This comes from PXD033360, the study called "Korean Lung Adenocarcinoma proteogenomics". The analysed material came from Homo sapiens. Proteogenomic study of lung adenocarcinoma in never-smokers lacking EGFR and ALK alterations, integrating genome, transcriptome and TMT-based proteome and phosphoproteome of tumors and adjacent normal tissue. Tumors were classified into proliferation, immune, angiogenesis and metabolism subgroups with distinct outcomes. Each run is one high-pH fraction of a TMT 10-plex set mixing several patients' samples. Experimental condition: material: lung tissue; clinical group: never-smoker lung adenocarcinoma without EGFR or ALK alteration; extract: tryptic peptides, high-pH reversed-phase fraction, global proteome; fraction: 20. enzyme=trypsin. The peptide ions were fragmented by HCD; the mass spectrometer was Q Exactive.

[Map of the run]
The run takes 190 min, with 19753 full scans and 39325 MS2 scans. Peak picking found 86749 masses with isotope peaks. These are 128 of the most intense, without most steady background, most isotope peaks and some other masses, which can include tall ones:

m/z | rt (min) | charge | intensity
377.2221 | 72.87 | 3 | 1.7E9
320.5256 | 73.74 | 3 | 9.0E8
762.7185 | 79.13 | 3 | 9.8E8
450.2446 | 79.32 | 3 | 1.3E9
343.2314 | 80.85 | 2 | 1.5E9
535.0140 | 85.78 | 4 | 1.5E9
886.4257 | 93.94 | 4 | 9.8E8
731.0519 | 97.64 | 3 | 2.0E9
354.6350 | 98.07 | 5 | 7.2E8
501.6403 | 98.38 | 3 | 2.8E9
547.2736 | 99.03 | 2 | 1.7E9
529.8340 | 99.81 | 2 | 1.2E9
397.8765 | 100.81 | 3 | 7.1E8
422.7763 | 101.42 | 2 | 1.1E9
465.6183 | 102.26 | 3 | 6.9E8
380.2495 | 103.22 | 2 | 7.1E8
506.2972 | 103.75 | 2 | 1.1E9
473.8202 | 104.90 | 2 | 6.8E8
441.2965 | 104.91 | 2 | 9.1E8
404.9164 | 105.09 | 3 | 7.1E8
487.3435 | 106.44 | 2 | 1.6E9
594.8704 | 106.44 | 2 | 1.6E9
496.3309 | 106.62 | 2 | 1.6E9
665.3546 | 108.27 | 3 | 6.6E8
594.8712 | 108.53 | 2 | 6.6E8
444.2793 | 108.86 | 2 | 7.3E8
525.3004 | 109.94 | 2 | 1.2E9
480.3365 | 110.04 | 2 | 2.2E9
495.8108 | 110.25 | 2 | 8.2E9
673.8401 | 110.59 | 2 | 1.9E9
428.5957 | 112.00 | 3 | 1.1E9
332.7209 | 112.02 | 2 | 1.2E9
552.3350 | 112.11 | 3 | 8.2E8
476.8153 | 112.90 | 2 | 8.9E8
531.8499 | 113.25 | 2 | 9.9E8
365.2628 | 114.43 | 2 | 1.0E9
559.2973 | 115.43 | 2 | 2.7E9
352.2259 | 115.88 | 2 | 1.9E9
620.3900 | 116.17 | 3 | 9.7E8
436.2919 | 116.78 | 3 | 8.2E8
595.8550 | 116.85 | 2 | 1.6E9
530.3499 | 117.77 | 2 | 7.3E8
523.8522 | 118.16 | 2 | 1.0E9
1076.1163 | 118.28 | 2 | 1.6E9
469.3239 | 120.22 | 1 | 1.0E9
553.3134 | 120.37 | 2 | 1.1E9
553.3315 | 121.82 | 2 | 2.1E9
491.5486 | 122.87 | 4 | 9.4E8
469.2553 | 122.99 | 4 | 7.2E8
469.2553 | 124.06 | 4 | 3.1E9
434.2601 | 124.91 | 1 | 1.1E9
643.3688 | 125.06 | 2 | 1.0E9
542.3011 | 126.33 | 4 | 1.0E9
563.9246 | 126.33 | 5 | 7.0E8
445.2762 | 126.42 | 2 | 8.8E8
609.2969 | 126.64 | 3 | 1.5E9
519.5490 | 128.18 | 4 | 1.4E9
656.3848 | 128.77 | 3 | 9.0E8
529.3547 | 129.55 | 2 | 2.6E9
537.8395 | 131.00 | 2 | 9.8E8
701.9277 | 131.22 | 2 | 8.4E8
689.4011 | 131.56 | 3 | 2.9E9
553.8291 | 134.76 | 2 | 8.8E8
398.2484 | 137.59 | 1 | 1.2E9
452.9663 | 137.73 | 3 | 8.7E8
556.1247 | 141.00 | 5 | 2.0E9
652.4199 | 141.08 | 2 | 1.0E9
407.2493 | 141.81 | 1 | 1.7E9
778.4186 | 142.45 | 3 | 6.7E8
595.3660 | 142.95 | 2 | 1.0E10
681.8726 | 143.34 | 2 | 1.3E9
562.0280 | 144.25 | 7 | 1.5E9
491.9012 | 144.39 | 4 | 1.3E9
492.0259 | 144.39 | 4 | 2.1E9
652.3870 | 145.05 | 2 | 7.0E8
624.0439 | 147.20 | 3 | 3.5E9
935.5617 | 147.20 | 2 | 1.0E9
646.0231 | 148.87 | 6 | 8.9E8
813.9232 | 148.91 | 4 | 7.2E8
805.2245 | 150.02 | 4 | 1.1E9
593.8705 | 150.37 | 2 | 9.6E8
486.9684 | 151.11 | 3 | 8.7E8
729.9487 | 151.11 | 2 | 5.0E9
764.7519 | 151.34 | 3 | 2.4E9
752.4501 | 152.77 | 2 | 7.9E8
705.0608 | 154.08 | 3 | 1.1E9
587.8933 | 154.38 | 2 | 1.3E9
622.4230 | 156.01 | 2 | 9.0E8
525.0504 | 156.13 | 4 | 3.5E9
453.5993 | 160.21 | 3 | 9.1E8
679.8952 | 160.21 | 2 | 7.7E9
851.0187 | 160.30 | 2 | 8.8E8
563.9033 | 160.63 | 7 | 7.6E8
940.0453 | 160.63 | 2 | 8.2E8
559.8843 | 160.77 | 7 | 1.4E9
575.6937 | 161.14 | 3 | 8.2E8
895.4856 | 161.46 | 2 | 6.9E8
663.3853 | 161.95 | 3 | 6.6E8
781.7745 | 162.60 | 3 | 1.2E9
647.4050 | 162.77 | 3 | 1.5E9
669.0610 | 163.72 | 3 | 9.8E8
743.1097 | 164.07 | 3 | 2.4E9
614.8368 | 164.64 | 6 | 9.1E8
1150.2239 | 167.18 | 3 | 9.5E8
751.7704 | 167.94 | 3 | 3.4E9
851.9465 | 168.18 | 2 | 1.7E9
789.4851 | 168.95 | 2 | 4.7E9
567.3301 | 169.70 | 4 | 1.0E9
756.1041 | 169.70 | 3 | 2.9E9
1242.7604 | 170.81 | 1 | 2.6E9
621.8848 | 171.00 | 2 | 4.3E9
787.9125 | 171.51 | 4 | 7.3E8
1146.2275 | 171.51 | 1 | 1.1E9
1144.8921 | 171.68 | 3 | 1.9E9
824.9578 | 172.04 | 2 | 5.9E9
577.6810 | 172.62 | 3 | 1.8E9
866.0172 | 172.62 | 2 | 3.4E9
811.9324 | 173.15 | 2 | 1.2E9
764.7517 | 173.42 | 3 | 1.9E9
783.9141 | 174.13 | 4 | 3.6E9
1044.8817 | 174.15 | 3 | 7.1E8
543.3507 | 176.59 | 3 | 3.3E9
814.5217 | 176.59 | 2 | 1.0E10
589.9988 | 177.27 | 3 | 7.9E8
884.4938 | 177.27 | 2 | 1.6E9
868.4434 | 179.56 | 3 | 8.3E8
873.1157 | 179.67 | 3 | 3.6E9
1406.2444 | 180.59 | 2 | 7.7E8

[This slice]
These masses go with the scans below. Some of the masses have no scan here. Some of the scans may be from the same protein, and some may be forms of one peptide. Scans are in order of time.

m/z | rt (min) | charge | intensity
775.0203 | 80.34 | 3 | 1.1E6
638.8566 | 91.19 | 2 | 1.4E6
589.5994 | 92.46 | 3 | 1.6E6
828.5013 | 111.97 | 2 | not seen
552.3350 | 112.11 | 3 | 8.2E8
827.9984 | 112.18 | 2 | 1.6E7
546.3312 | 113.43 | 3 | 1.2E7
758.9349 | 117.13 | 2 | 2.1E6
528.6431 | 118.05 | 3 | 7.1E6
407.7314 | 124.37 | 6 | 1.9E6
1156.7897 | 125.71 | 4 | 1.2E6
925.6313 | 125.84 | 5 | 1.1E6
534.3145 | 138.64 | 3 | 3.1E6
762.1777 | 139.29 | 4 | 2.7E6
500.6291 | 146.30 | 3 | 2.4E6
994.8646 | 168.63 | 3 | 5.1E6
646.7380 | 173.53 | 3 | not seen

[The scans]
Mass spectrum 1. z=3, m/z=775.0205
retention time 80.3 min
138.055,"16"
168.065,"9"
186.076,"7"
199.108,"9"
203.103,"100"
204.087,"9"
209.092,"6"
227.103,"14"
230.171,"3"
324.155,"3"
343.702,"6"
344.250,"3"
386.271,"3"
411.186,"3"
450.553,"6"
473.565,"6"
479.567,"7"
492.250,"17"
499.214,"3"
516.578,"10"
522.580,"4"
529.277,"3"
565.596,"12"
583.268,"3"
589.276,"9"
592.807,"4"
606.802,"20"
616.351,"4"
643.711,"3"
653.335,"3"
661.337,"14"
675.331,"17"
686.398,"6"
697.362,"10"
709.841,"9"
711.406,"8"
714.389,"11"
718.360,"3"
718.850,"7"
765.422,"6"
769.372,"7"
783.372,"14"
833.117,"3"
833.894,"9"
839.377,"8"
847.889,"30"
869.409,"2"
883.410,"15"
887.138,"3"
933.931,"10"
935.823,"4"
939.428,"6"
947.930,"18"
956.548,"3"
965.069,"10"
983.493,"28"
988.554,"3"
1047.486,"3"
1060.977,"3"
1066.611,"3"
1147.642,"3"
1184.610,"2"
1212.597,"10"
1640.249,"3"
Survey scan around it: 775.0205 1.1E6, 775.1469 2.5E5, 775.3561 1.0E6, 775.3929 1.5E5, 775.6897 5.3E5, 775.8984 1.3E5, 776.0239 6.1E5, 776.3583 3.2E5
Peak identities:
y2: 203.10
b1: 386.27
b4: 714.39
b7: 983.49
b7^2: 492.25
b9: 1212.60
b9^2: 606.80
b10^2: 675.33
b11^2: 718.85
b12^2: 783.37
b13^2: 847.89
b14^2: 883.41
b15^2: 947.93
b17^2: 1060.98
y4-H2O: 411.19
b2-NH3: 529.28
b4-NH3: 697.36
b11-H2O^2: 709.84
b13-NH3^2: 839.38
a4: 686.40
a9: 1184.61
int(EP-CO): 199.11
int(EP-H2O): 209.09
int(EP): 227.10
int(PEP): 324.16
int(PGDTQ): 499.21
intact tag: 230.17
Putative peptide: (+229.16)-RC(+57.02)PAPGDTQHSEEAEPEPS
Conf.: firm, 99%
Not ruled out: -
From: Mucin-5AC (MUC5AC, P98088)

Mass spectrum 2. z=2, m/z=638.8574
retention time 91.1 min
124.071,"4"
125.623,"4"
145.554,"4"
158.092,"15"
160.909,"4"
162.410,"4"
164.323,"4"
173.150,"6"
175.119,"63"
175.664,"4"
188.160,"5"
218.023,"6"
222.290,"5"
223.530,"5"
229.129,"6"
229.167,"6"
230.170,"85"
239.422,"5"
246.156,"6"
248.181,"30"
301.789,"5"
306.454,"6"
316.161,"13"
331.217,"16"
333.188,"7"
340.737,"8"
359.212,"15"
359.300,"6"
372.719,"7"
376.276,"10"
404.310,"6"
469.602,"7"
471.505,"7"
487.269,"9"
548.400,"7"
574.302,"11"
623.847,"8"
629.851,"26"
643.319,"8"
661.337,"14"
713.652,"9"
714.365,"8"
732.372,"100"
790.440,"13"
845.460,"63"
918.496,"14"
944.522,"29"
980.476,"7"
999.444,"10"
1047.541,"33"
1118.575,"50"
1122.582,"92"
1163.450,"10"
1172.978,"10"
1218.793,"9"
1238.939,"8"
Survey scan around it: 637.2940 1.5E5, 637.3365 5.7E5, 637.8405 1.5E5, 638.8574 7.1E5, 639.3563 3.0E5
Peak identities:
y1: 175.12
y2: 246.16
y3: 333.19
y8: 790.44
y9: 918.50
b1: 359.21
b2: 487.27
b3: 574.30
b4: 661.34
b5: 732.37
b6: 845.46
b7: 944.52
y1-NH3: 158.09
y2-NH3: 229.13
y3-NH3: 316.16
b4-H2O: 643.32
b5-H2O: 714.37
a1: 331.22
p-H2O^2: 629.85
intact tag: 230.17
Putative peptide: (+229.16)-EQSSAIVSAR
Conf.: firm, 99%
Not ruled out: -
From: General vesicular transport factor p115 (USO1, O60763)

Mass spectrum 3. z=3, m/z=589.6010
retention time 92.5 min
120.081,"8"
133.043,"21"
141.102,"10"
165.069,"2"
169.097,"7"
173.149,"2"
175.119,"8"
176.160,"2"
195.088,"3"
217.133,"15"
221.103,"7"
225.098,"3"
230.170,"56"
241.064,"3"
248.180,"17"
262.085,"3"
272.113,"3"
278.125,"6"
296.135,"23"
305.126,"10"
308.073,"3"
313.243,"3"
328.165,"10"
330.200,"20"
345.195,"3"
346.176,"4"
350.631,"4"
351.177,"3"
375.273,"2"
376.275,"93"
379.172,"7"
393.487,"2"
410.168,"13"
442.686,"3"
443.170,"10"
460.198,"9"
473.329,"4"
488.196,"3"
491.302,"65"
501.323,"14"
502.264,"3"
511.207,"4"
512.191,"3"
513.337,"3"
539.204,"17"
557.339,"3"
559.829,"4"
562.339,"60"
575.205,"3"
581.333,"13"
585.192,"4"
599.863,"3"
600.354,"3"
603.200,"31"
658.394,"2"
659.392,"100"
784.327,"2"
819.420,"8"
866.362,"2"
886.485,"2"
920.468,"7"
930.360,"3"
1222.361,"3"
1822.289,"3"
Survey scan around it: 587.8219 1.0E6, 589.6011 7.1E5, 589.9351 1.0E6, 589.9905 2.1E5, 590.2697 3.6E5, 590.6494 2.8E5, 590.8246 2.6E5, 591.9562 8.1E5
Peak identities:
y1: 376.28
y2: 491.30
y3: 562.34
y4: 659.39
y4^2: 330.20
y5: 819.42
y6: 920.47
b3: 296.14
b4: 443.17
b5: 603.20
b6^2: 350.63
b3-H2O: 278.13
b4-CH4SO: 379.17
b5-CH4SO: 539.20
b5-H2O: 585.19
b8-H2O: 930.36
a5: 575.21
int(PA-CO): 141.10
int(PA): 169.10
int(GH): 195.09
int(TC(+57.02)): 262.09
int(M(+15.99)C(+57.02)): 308.07
int(PFT-H2O): 328.17
int(PFT): 346.18
immonium F: 120.08
immonium C(cam): 133.04
intact tag: 230.17
Putative peptide: TGHM(+15.99)C(+57.02)PFTC(+57.02)PADK(+229.16)
Conf.: firm, 99%
Not ruled out: -
From: Mucin-5AC (MUC5AC, P98088)

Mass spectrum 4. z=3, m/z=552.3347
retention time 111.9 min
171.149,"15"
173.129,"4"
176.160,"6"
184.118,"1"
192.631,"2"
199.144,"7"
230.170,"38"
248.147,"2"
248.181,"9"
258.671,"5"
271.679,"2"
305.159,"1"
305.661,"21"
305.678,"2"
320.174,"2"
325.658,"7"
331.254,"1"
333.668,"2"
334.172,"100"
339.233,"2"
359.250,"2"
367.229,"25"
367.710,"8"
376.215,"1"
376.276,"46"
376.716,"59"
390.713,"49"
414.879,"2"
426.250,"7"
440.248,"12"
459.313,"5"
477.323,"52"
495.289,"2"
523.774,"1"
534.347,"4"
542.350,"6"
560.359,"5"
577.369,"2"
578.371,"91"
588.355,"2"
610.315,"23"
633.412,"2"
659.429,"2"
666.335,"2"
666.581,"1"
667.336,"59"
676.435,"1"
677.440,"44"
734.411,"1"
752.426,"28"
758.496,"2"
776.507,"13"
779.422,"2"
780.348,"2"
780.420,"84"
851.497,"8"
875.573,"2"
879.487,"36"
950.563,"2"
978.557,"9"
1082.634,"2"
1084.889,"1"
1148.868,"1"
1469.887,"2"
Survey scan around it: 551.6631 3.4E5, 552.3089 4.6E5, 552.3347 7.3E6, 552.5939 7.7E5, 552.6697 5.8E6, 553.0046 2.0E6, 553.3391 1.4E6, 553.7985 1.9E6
Peak identities:
y1: 376.28
y2: 477.32
y3: 578.37
y4: 677.44
y5: 776.51
y6: 875.57
b1: 367.23
b1^2: 184.12
b2: 495.29
b2^2: 248.15
b3: 610.32
b3^2: 305.66
b4: 667.34
b4^2: 334.17
b5: 780.42
b5^2: 390.71
b6: 879.49
b6^2: 440.25
b7: 978.56
y1-NH3: 359.25
y2-H2O: 459.31
y3-H2O: 560.36
y4-H2O: 659.43
y5-H2O: 758.50
b4-NH3^2: 325.66
a1: 339.23
a5: 752.43
a6: 851.50
a7: 950.56
int(VV-CO): 171.15
int(VV): 199.14
intact tag: 230.17
Putative peptide: (+229.16)-HQDGLVVVTTK(+229.16)
Conf.: firm, 99%
Not ruled out: -
From: Mucin-5AC (MUC5AC, P98088)

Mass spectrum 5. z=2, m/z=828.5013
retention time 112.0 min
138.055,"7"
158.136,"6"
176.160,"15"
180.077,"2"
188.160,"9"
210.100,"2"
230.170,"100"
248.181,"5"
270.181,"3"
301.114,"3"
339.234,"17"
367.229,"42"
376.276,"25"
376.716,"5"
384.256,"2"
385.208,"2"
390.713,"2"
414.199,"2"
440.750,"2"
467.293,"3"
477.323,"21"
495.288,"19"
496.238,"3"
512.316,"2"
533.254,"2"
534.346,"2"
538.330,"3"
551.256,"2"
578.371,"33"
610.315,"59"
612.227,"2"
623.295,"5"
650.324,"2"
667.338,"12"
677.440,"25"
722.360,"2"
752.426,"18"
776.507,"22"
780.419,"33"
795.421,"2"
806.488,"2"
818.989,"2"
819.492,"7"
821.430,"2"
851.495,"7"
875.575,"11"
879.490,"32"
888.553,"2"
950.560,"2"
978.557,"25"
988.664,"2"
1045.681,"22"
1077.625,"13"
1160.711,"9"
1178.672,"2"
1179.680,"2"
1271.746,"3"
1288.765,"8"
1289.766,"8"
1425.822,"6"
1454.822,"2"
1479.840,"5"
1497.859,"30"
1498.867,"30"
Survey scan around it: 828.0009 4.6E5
Peak identities:
y1: 376.28
y2: 477.32
y3: 578.37
y4: 677.44
y5: 776.51
y6: 875.58
y7: 988.66
y8: 1045.68
y9: 1160.71
y10: 1288.77
b1: 367.23
b2: 495.29
b3: 610.32
b4: 667.34
b5: 780.42
b5^2: 390.71
b6: 879.49
b7: 978.56
b8: 1077.63
b9: 1178.67
y10-NH3: 1271.75
a1: 339.23
a2: 467.29
a5: 752.43
a6: 851.50
a7: 950.56
p-H2O^2: 818.99
p-NH3^2: 819.49
int(GLV): 270.18
int(QDG): 301.11
int(DGLV): 385.21
int(QDGL): 414.20
intact tag: 230.17
b9+i: 1179.68
y10+i: 1289.77
Putative peptide: (+229.16)-HQDGLVVVTTK(+229.16) with an M+1 precursor
Conf.: firm, 99%
Not ruled out: -
From: Mucin-5AC (MUC5AC, P98088)

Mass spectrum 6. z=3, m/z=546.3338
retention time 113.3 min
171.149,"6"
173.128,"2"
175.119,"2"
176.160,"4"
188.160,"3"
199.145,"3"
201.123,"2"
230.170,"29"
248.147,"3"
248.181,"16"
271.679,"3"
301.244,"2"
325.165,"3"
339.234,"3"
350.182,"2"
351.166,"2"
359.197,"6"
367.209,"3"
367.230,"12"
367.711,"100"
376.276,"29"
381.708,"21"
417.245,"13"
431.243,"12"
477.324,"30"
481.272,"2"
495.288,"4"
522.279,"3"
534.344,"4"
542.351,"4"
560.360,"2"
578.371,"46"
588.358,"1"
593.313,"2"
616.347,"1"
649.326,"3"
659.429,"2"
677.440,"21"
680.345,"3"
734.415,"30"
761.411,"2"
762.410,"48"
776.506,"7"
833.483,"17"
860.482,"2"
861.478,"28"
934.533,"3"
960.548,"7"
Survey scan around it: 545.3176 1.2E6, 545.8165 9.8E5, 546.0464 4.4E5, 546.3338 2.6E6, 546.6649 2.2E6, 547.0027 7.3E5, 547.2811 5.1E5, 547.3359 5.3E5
Compared with scan 4, this peptide measures about 18.00 Da lighter. Shared peaks include scan 4's b1, b2, b2^2, y1, y2, y3, y4 and y5. Moved by the same mass, divided by the ion's charge: that scan's b4 to 649.33, b4^2 to 325.17, b5 to 762.41, b5^2 to 381.71, b6 to 861.48.
Peak identities:
y1: 376.28
y2: 477.32
y3: 578.37
y4: 677.44
y5: 776.51
b1: 367.23
b2: 495.29
b2^2: 248.15
b4: 649.33
b4^2: 325.17
b5: 762.41
b5^2: 381.71
b6: 861.48
b6^2: 431.24
b7: 960.55
y3-H2O: 560.36
y4-H2O: 659.43
a1: 339.23
a5: 734.42
a6: 833.48
int(VV-CO): 171.15
int(VT-CO): 173.13
int(VV): 199.15
int(VT): 201.12
intact tag: 230.17
Putative peptide: (+229.16)-HQD(-18.01)GLVVVTTK(+229.16)
Conf.: good, 90%
Not ruled out: -
From: Mucin-5AC (MUC5AC, P98088)

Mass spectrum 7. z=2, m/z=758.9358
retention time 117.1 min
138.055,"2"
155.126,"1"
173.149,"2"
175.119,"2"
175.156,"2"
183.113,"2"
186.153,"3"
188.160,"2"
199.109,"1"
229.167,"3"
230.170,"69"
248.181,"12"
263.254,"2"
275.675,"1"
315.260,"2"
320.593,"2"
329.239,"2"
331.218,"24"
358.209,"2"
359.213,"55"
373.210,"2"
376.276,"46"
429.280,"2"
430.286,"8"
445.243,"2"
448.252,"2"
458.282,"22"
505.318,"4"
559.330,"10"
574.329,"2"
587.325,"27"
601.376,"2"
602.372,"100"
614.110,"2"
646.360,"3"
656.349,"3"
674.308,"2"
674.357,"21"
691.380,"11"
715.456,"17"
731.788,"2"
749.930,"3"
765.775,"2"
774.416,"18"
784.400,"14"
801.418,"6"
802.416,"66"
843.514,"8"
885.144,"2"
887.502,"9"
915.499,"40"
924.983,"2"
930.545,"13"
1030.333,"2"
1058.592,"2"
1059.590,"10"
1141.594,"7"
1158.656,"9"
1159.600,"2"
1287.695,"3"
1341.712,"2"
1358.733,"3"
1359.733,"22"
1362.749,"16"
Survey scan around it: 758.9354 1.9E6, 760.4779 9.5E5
Peak identities:
y1: 376.28
y2: 505.32
y3: 602.37
y4: 715.46
y5: 843.51
y6: 930.55
y7: 1059.59
y8: 1158.66
b1: 359.21
b2: 458.28
b3: 587.33
b4: 674.36
b5: 802.42
b6: 915.50
b8: 1141.59
b4-H2O: 656.35
b5-H2O: 784.40
a1: 331.22
a2: 430.29
a3: 559.33
a4: 646.36
a5: 774.42
a6: 887.50
p-H2O^2: 749.93
intact tag: 230.17
Putative peptide: (+229.16)-EVESQLPEK(+229.16)
Conf.: firm, 99%
Not ruled out: -
From: SWI/SNF-related matrix-associated actin-dependent regulator of chromatin subfamily A member 2 (SMARCA2, P51531)

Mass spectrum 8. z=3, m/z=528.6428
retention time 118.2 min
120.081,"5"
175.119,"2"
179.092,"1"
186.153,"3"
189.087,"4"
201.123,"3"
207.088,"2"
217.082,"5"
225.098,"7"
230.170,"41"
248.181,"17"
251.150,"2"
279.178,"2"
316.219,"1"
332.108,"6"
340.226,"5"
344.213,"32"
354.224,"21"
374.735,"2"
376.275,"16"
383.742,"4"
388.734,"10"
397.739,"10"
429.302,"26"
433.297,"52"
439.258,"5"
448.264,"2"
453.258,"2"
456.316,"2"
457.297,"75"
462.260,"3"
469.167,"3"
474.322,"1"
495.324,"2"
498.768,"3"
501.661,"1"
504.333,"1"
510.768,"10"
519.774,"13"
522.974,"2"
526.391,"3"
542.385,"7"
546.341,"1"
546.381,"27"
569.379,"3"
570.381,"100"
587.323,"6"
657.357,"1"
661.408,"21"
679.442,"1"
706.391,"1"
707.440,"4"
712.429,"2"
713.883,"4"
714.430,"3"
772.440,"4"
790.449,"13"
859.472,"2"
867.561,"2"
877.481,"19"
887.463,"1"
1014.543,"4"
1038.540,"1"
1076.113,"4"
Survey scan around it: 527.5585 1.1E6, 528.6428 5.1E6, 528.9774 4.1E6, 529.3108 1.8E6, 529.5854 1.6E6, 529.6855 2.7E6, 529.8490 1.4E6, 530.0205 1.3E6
Peak identities:
y1: 376.28
y2: 433.30
y3: 546.38
y4: 661.41
y5: 790.45
y6: 877.48
y7: 1014.54
b1: 344.21
b2: 457.30
b3: 570.38
b4: 707.44
b4^2: 354.22
b5^2: 397.74
b6^2: 462.26
b7: 1038.54
b7^2: 519.77
y5-H2O: 772.44
y6-H2O: 859.47
y7-H2O^2: 498.77
b5-H2O^2: 388.73
b6-H2O^2: 453.26
b7-H2O^2: 510.77
a1: 316.22
a2: 429.30
a3: 542.39
a4: 679.44
int(SE-CO): 189.09
int(HS-H2O): 207.09
int(SE): 217.08
int(HS): 225.10
int(LH): 251.15
int(SED): 332.11
int(HSED): 469.17
intact tag: 230.17
Putative peptide: (+229.16)-NILHSEDLGK(+229.16)
Conf.: firm, 99%
Not ruled out: -
From: SUMO-activating enzyme subunit 2 (UBA2, Q9UBT2)

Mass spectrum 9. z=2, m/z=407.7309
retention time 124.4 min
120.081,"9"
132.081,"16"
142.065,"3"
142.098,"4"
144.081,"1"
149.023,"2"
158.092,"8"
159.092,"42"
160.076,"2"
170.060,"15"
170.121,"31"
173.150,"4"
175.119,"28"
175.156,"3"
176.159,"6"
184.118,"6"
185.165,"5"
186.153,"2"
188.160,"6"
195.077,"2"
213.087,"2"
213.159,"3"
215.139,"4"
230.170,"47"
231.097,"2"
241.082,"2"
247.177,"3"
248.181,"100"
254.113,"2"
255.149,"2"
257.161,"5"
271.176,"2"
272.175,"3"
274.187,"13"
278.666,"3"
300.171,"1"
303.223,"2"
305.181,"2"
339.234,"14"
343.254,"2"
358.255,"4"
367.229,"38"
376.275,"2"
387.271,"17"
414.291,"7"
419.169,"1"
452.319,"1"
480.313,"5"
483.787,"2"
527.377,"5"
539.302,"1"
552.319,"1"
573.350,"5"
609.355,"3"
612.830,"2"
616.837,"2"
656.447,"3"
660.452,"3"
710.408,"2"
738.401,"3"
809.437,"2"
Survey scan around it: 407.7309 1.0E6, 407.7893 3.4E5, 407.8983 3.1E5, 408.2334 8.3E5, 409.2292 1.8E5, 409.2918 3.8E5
Peak identities: none made
Putative peptide: unidentified

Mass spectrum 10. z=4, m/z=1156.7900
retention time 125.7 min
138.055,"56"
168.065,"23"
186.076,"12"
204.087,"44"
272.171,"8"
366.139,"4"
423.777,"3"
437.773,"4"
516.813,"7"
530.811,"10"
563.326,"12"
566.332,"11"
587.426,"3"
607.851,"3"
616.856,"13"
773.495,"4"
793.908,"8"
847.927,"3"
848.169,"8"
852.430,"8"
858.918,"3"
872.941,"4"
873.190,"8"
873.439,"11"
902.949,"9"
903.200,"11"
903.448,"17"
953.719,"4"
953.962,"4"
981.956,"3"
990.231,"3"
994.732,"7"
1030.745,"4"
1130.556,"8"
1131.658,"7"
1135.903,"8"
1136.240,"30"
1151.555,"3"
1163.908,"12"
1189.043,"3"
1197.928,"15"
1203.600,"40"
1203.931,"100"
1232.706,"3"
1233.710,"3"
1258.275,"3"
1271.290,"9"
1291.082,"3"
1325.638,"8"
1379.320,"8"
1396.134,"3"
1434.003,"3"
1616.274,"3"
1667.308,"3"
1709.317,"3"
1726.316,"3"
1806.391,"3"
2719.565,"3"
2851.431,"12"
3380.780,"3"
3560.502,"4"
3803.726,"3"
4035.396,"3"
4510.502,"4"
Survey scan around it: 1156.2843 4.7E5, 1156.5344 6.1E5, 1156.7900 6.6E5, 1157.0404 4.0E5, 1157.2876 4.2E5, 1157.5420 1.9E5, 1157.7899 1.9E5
Peak identities:
y2: 272.17
y10^2: 563.33
y14^2: 793.91
y17^2: 981.96
b1: 587.43
b3: 773.50
b4^2: 437.77
b5^2: 530.81
b6: 1131.66
b6^2: 566.33
b7: 1232.71
b7^2: 616.86
b25^2: 1616.27
b7-H2O^2: 607.85
HexNAc fragment: 138.06
HexNAc-2H2O: 168.07
HexNAc-H2O: 186.08
HexNAc: 204.09
HexHexNAc: 366.14
Y1^4: 902.95
Y2^4: 953.72
Y0^3: 1135.90
Y1^3: 1203.60
Y2^3: 1271.29
Y4^3: 1379.32
Y1^4+i: 903.20
Y1^4+2i: 903.45
Y2^4+i: 953.96
Y0^3+i: 1136.24
Y1^3+i: 1203.93
b7+i: 1233.71
Putative peptide: (+229.16)-K(+229.16)GETWATPN(+1216.42)C(+57.02)SEATC(+57.02)EGNNVISLRPR with an M+2 precursor
Conf.: good, 90%
Not ruled out: -
From: Mucin-5AC (MUC5AC, P98088)

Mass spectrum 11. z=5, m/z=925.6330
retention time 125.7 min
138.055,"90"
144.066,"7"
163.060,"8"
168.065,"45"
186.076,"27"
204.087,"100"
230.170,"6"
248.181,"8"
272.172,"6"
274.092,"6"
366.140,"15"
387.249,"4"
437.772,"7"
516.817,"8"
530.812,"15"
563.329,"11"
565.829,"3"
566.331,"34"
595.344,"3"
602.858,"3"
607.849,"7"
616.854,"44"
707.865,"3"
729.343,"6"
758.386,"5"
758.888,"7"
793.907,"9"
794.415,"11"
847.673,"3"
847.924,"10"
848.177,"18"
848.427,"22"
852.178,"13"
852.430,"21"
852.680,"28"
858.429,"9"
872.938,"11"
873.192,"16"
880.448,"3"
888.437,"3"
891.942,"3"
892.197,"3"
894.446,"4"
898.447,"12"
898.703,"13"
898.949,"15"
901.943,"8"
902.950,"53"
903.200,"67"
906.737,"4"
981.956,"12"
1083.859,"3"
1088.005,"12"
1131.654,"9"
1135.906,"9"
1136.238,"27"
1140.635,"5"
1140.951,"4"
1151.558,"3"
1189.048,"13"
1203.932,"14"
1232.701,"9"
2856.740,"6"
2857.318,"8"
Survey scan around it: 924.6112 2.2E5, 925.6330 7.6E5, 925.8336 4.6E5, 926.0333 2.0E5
Peak identities:
y2: 272.17
y10^2: 563.33
y12^2: 707.87
y13^2: 758.39
y14^2: 793.91
y15^2: 858.43
y16^2: 901.94
y17^2: 981.96
b3^2: 387.25
b4^2: 437.77
b5^2: 530.81
b6: 1131.65
b6^2: 566.33
b7: 1232.70
b7^2: 616.85
b7-H2O^2: 607.85
HexNAc fragment: 138.06
HexNAc fragment: 144.07
HexNAc-2H2O: 168.07
HexNAc-H2O: 186.08
HexNAc: 204.09
HexHexNAc: 366.14
Y0^4: 852.18
Y1^4: 902.95
Y0^3: 1135.91
intact tag: 230.17
y13^2+i: 758.89
y14^2+i: 794.42
Y0^4+i: 852.43
Y0^4+2i: 852.68
Y1^4+i: 903.20
Y0^3+i: 1136.24
Putative peptide: (+229.16)-K(+229.16)GETWATPN(+1216.42)C(+57.02)SEATC(+57.02)EGNNVISLRPR with an M+2 precursor
Conf.: good, 90%
Not ruled out: -
From: Mucin-5AC (MUC5AC, P98088)

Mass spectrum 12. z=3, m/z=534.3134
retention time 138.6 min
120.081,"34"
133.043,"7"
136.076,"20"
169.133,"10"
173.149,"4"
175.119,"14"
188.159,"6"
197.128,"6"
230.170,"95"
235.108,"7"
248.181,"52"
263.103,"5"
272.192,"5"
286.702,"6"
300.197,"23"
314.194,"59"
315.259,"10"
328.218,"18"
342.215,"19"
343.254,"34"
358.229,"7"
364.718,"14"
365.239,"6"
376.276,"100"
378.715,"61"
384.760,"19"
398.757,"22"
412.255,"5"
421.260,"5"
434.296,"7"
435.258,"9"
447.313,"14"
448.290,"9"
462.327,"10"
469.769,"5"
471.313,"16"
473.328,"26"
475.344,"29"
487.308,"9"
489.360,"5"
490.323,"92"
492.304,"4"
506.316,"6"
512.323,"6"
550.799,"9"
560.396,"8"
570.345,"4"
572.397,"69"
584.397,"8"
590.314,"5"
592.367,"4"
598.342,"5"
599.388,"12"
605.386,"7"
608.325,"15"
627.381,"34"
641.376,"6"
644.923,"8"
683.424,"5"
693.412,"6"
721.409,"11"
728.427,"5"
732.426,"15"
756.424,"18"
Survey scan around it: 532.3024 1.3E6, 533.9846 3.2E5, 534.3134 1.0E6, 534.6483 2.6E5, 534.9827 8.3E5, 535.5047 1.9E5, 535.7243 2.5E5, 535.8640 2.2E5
Peak identities:
y1: 376.28
y2: 475.34
y3: 572.40
y3^2: 286.70
y4: 732.43
b1: 343.25
b2: 490.32
b3: 627.38
b3^2: 314.19
b4: 756.42
b4^2: 378.72
b5^2: 435.26
a1: 315.26
a2: 462.33
a3: 599.39
a4: 728.43
int(PV-CO): 169.13
int(PV): 197.13
immonium F: 120.08
immonium C(cam): 133.04
intact tag: 230.17
Putative peptide: (+229.16)-LFHELC(+57.02)PVK(+229.16)
Conf.: firm, 99%
Not ruled out: -
From: DnaJ homolog subfamily C member 16 (DNAJC16, Q9Y2G8)

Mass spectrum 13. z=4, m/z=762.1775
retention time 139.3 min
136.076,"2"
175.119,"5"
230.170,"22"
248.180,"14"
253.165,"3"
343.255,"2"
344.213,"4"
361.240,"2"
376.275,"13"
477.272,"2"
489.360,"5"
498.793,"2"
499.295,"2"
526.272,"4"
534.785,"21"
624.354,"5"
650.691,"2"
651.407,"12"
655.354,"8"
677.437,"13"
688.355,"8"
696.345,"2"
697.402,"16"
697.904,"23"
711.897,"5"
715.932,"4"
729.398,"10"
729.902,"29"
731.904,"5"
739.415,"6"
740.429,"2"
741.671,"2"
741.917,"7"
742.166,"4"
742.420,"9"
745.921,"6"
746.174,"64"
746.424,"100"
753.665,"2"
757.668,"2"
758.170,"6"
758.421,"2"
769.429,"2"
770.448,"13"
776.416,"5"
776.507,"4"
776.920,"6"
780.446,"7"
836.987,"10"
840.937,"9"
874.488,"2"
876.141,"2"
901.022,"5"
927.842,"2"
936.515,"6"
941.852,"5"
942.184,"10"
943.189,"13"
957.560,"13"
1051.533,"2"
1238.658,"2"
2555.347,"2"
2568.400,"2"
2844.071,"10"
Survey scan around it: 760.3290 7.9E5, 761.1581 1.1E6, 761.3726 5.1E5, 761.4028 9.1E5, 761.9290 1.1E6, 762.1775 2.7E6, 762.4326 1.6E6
Peak identities:
y1: 376.28
y2: 489.36
y4: 677.44
y5: 776.51
y9^2: 651.41
y10^2: 715.93
y11^2: 780.45
y12^2: 836.99
y13^2: 901.02
y14^2: 957.56
b1: 344.21
b4-H2O: 742.42
p-CH4SO^4: 746.17
p-H2O^4: 757.67
intact tag: 230.17
p-CH4SO^4+i: 746.42
Putative peptide: (+229.16)-NM(+15.99)IREQDLQLEELRQQVSTLK(+229.16)
Conf.: firm, 99%
Not ruled out: -
From: General vesicular transport factor p115 (USO1, O60763)

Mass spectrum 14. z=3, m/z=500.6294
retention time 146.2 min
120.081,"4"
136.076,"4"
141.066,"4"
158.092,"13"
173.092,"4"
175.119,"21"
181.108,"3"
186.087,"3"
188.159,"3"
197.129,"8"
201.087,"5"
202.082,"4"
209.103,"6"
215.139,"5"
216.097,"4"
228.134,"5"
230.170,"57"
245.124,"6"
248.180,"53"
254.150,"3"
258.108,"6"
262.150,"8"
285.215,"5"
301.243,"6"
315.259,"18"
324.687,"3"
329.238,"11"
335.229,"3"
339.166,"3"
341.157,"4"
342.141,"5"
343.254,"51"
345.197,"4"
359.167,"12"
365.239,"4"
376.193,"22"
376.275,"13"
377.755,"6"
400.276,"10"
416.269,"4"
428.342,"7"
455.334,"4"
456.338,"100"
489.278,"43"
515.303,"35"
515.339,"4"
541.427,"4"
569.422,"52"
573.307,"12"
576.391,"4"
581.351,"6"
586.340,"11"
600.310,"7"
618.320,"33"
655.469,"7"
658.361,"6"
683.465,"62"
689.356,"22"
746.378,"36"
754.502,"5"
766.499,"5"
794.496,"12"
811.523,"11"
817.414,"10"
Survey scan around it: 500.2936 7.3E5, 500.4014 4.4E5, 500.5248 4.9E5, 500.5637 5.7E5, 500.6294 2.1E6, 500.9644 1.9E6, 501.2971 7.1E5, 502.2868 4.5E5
Peak identities:
y1: 175.12
y2: 262.15
y3: 376.19
y4: 489.28
y5: 618.32
y6: 689.36
y7: 746.38
y8: 817.41
b1: 343.25
b2: 456.34
b3: 569.42
b4: 683.47
b5: 754.50
b6: 811.52
y1-NH3: 158.09
y2-NH3: 245.12
y3-NH3: 359.17
y5-H2O: 600.31
b6-NH3: 794.50
a1: 315.26
a2: 428.34
a3: 541.43
a4: 655.47
int(AE-CO): 173.09
int(NA): 186.09
int(AE): 201.09
int(NS): 202.08
int(LN): 228.13
int(GAE): 258.11
intact tag: 230.17
Putative peptide: (+229.16)-ILLNAGAEINSR
Conf.: firm, 99%
Not ruled out: -
From: Ankyrin repeat and KH domain-containing protein 1 (ANKHD1, Q8IWZ3) (or a close relative)

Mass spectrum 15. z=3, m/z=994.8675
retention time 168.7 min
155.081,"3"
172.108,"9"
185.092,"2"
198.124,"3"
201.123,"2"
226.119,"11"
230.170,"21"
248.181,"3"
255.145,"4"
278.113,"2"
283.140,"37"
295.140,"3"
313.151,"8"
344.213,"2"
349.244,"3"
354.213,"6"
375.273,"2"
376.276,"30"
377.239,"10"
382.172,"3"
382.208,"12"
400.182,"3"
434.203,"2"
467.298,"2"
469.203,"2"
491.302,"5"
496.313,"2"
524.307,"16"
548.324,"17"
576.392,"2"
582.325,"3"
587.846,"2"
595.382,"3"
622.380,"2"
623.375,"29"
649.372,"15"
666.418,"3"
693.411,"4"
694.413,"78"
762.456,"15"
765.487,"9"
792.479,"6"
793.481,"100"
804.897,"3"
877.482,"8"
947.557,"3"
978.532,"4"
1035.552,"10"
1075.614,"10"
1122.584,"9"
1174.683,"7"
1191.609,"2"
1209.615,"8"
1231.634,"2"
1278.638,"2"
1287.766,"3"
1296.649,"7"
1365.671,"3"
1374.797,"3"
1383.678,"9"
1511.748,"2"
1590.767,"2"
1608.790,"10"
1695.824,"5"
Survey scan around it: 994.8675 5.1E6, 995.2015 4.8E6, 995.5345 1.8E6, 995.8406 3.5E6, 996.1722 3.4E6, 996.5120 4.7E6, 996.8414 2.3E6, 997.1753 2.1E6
Peak identities:
y1: 376.28
y2: 491.30
y3: 548.32
y4: 649.37
y5: 762.46
y6: 877.48
y7: 978.53
y8: 1035.55
y9: 1122.58
y10: 1209.62
y11: 1296.65
y12: 1383.68
y13: 1511.75
y14: 1608.79
y14^2: 804.90
y15: 1695.82
b1: 377.24
b2: 524.31
b3: 623.38
b4: 694.41
b5: 793.48
b7: 947.56
b8: 1075.61
b9: 1174.68
b10: 1287.77
b11: 1374.80
y10-H2O: 1191.61
y11-H2O: 1278.64
y12-H2O: 1365.67
y14-H2O: 1590.77
a1: 349.24
a2: 496.31
a3: 595.38
a4: 666.42
a5: 765.49
int(PG): 155.08
int(SP): 185.09
int(PQ-CO): 198.12
int(IS): 201.12
int(PQ): 226.12
int(PGQ): 283.14
int(SPQ-H2O): 295.14
int(SPQ): 313.15
int(VPGQ): 382.21
int(SPQS): 400.18
int(PGQVIS): 582.33
intact tag: 230.17
Putative peptide: (+229.16)-FFVAVPGQVISPQSSSSGTDLTGDK(+229.16)
Conf.: firm, 99%
Not ruled out: -
From: C-Jun-amino-terminal kinase-interacting protein 4 (SPAG9, O60271)

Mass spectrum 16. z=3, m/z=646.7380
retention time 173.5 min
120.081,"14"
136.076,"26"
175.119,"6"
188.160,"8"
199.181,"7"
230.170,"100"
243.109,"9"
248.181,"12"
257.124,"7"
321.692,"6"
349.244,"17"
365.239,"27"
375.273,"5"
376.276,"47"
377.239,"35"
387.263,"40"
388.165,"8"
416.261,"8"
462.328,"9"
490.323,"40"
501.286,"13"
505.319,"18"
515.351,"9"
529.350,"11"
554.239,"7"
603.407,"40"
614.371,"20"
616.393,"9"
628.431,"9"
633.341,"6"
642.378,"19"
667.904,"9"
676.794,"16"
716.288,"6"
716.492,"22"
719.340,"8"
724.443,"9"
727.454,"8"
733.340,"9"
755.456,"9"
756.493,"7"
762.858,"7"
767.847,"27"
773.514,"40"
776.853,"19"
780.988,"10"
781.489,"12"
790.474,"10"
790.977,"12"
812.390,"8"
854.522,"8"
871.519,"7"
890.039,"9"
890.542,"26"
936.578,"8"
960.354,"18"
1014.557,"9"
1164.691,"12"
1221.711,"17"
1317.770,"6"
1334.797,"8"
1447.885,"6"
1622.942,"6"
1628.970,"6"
Peak identities:
y1: 376.28
y4^2: 387.26
y8: 1221.71
y9: 1334.80
y9^2: 667.90
y10: 1447.89
y10^2: 724.44
y11^2: 780.99
b1: 377.24
b2: 490.32
b3: 603.41
b4: 716.49
b5: 773.51
b6: 936.58
b8: 1164.69
y2-NH3: 515.35
y3-NH3: 628.43
y4-NH3: 756.49
y5-NH3: 871.52
y9-NH3: 1317.77
a1: 349.24
a2: 462.33
immonium F: 120.08
immonium Y: 136.08
intact tag: 230.17
y11^2+i: 781.49
Putative peptide: (+229.16)-FILLGYLDQLRK(+229.16) with an M+1 precursor
Conf.: firm, 99%
Not ruled out: -
From: DnaJ homolog subfamily C member 16 (DNAJC16, Q9Y2G8)

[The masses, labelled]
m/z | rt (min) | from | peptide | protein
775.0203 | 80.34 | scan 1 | (+229.16)-RC(+57.02)PAPGDTQHSEEAEPEPS | MUC5AC
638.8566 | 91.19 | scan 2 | (+229.16)-EQSSAIVSAR | USO1
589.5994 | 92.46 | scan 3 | TGHM(+15.99)C(+57.02)PFTC(+57.02)PADK(+229.16) | MUC5AC
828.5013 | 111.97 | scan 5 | (+229.16)-HQDGLVVVTTK(+229.16) with an M+1 precursor | MUC5AC
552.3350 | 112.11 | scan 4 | (+229.16)-HQDGLVVVTTK(+229.16) | MUC5AC
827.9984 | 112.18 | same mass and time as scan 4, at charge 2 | (+229.16)-HQDGLVVVTTK(+229.16) | MUC5AC
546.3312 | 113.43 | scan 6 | (+229.16)-HQD(-18.01)GLVVVTTK(+229.16) | MUC5AC
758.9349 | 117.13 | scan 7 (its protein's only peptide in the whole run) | (+229.16)-EVESQLPEK(+229.16) | SMARCA2 (rests on one peptide)
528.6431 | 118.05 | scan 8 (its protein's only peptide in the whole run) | (+229.16)-NILHSEDLGK(+229.16) | UBA2 (rests on one peptide)
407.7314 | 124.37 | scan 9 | not assigned | -
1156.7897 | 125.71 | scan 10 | (+229.16)-K(+229.16)GETWATPN(+1216.42)C(+57.02)SEATC(+57.02)EGNNVISLRPR with an M+2 precursor | MUC5AC
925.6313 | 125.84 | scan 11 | (+229.16)-K(+229.16)GETWATPN(+1216.42)C(+57.02)SEATC(+57.02)EGNNVISLRPR with an M+2 precursor | MUC5AC
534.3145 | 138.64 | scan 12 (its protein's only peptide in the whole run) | (+229.16)-LFHELC(+57.02)PVK(+229.16) | DNAJC16 (rests on one peptide)
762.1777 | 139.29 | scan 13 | (+229.16)-NM(+15.99)IREQDLQLEELRQQVSTLK(+229.16) | USO1
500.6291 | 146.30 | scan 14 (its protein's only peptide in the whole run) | (+229.16)-ILLNAGAEINSR | ANKHD1 (or a close relative) (rests on one peptide)
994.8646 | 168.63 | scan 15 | (+229.16)-FFVAVPGQVISPQSSSSGTDLTGDK(+229.16) | SPAG9
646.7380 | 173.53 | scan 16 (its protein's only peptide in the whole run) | (+229.16)-FILLGYLDQLRK(+229.16) with an M+1 precursor | DNAJC16 (rests on one peptide)

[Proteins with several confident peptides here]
- Scans 1, 3, 4, 5, 6, 10 and 11: 4 peptides of Mucin-5AC (MUC5AC, P98088). These scans cover residues 4861-4886, 5208-5220, 5485-5495 and 5618-5636 of its 5654 residues.
- Scans 2 and 13: 2 peptides of General vesicular transport factor p115 (USO1, O60763). These scans cover residues 657-677 and 773-782 of its 962 residues.
- Scans 12 and 16: 2 peptides of DnaJ homolog subfamily C member 16 (DNAJC16, Q9Y2G8). These scans cover residues 370-378 and 476-487 of its 782 residues.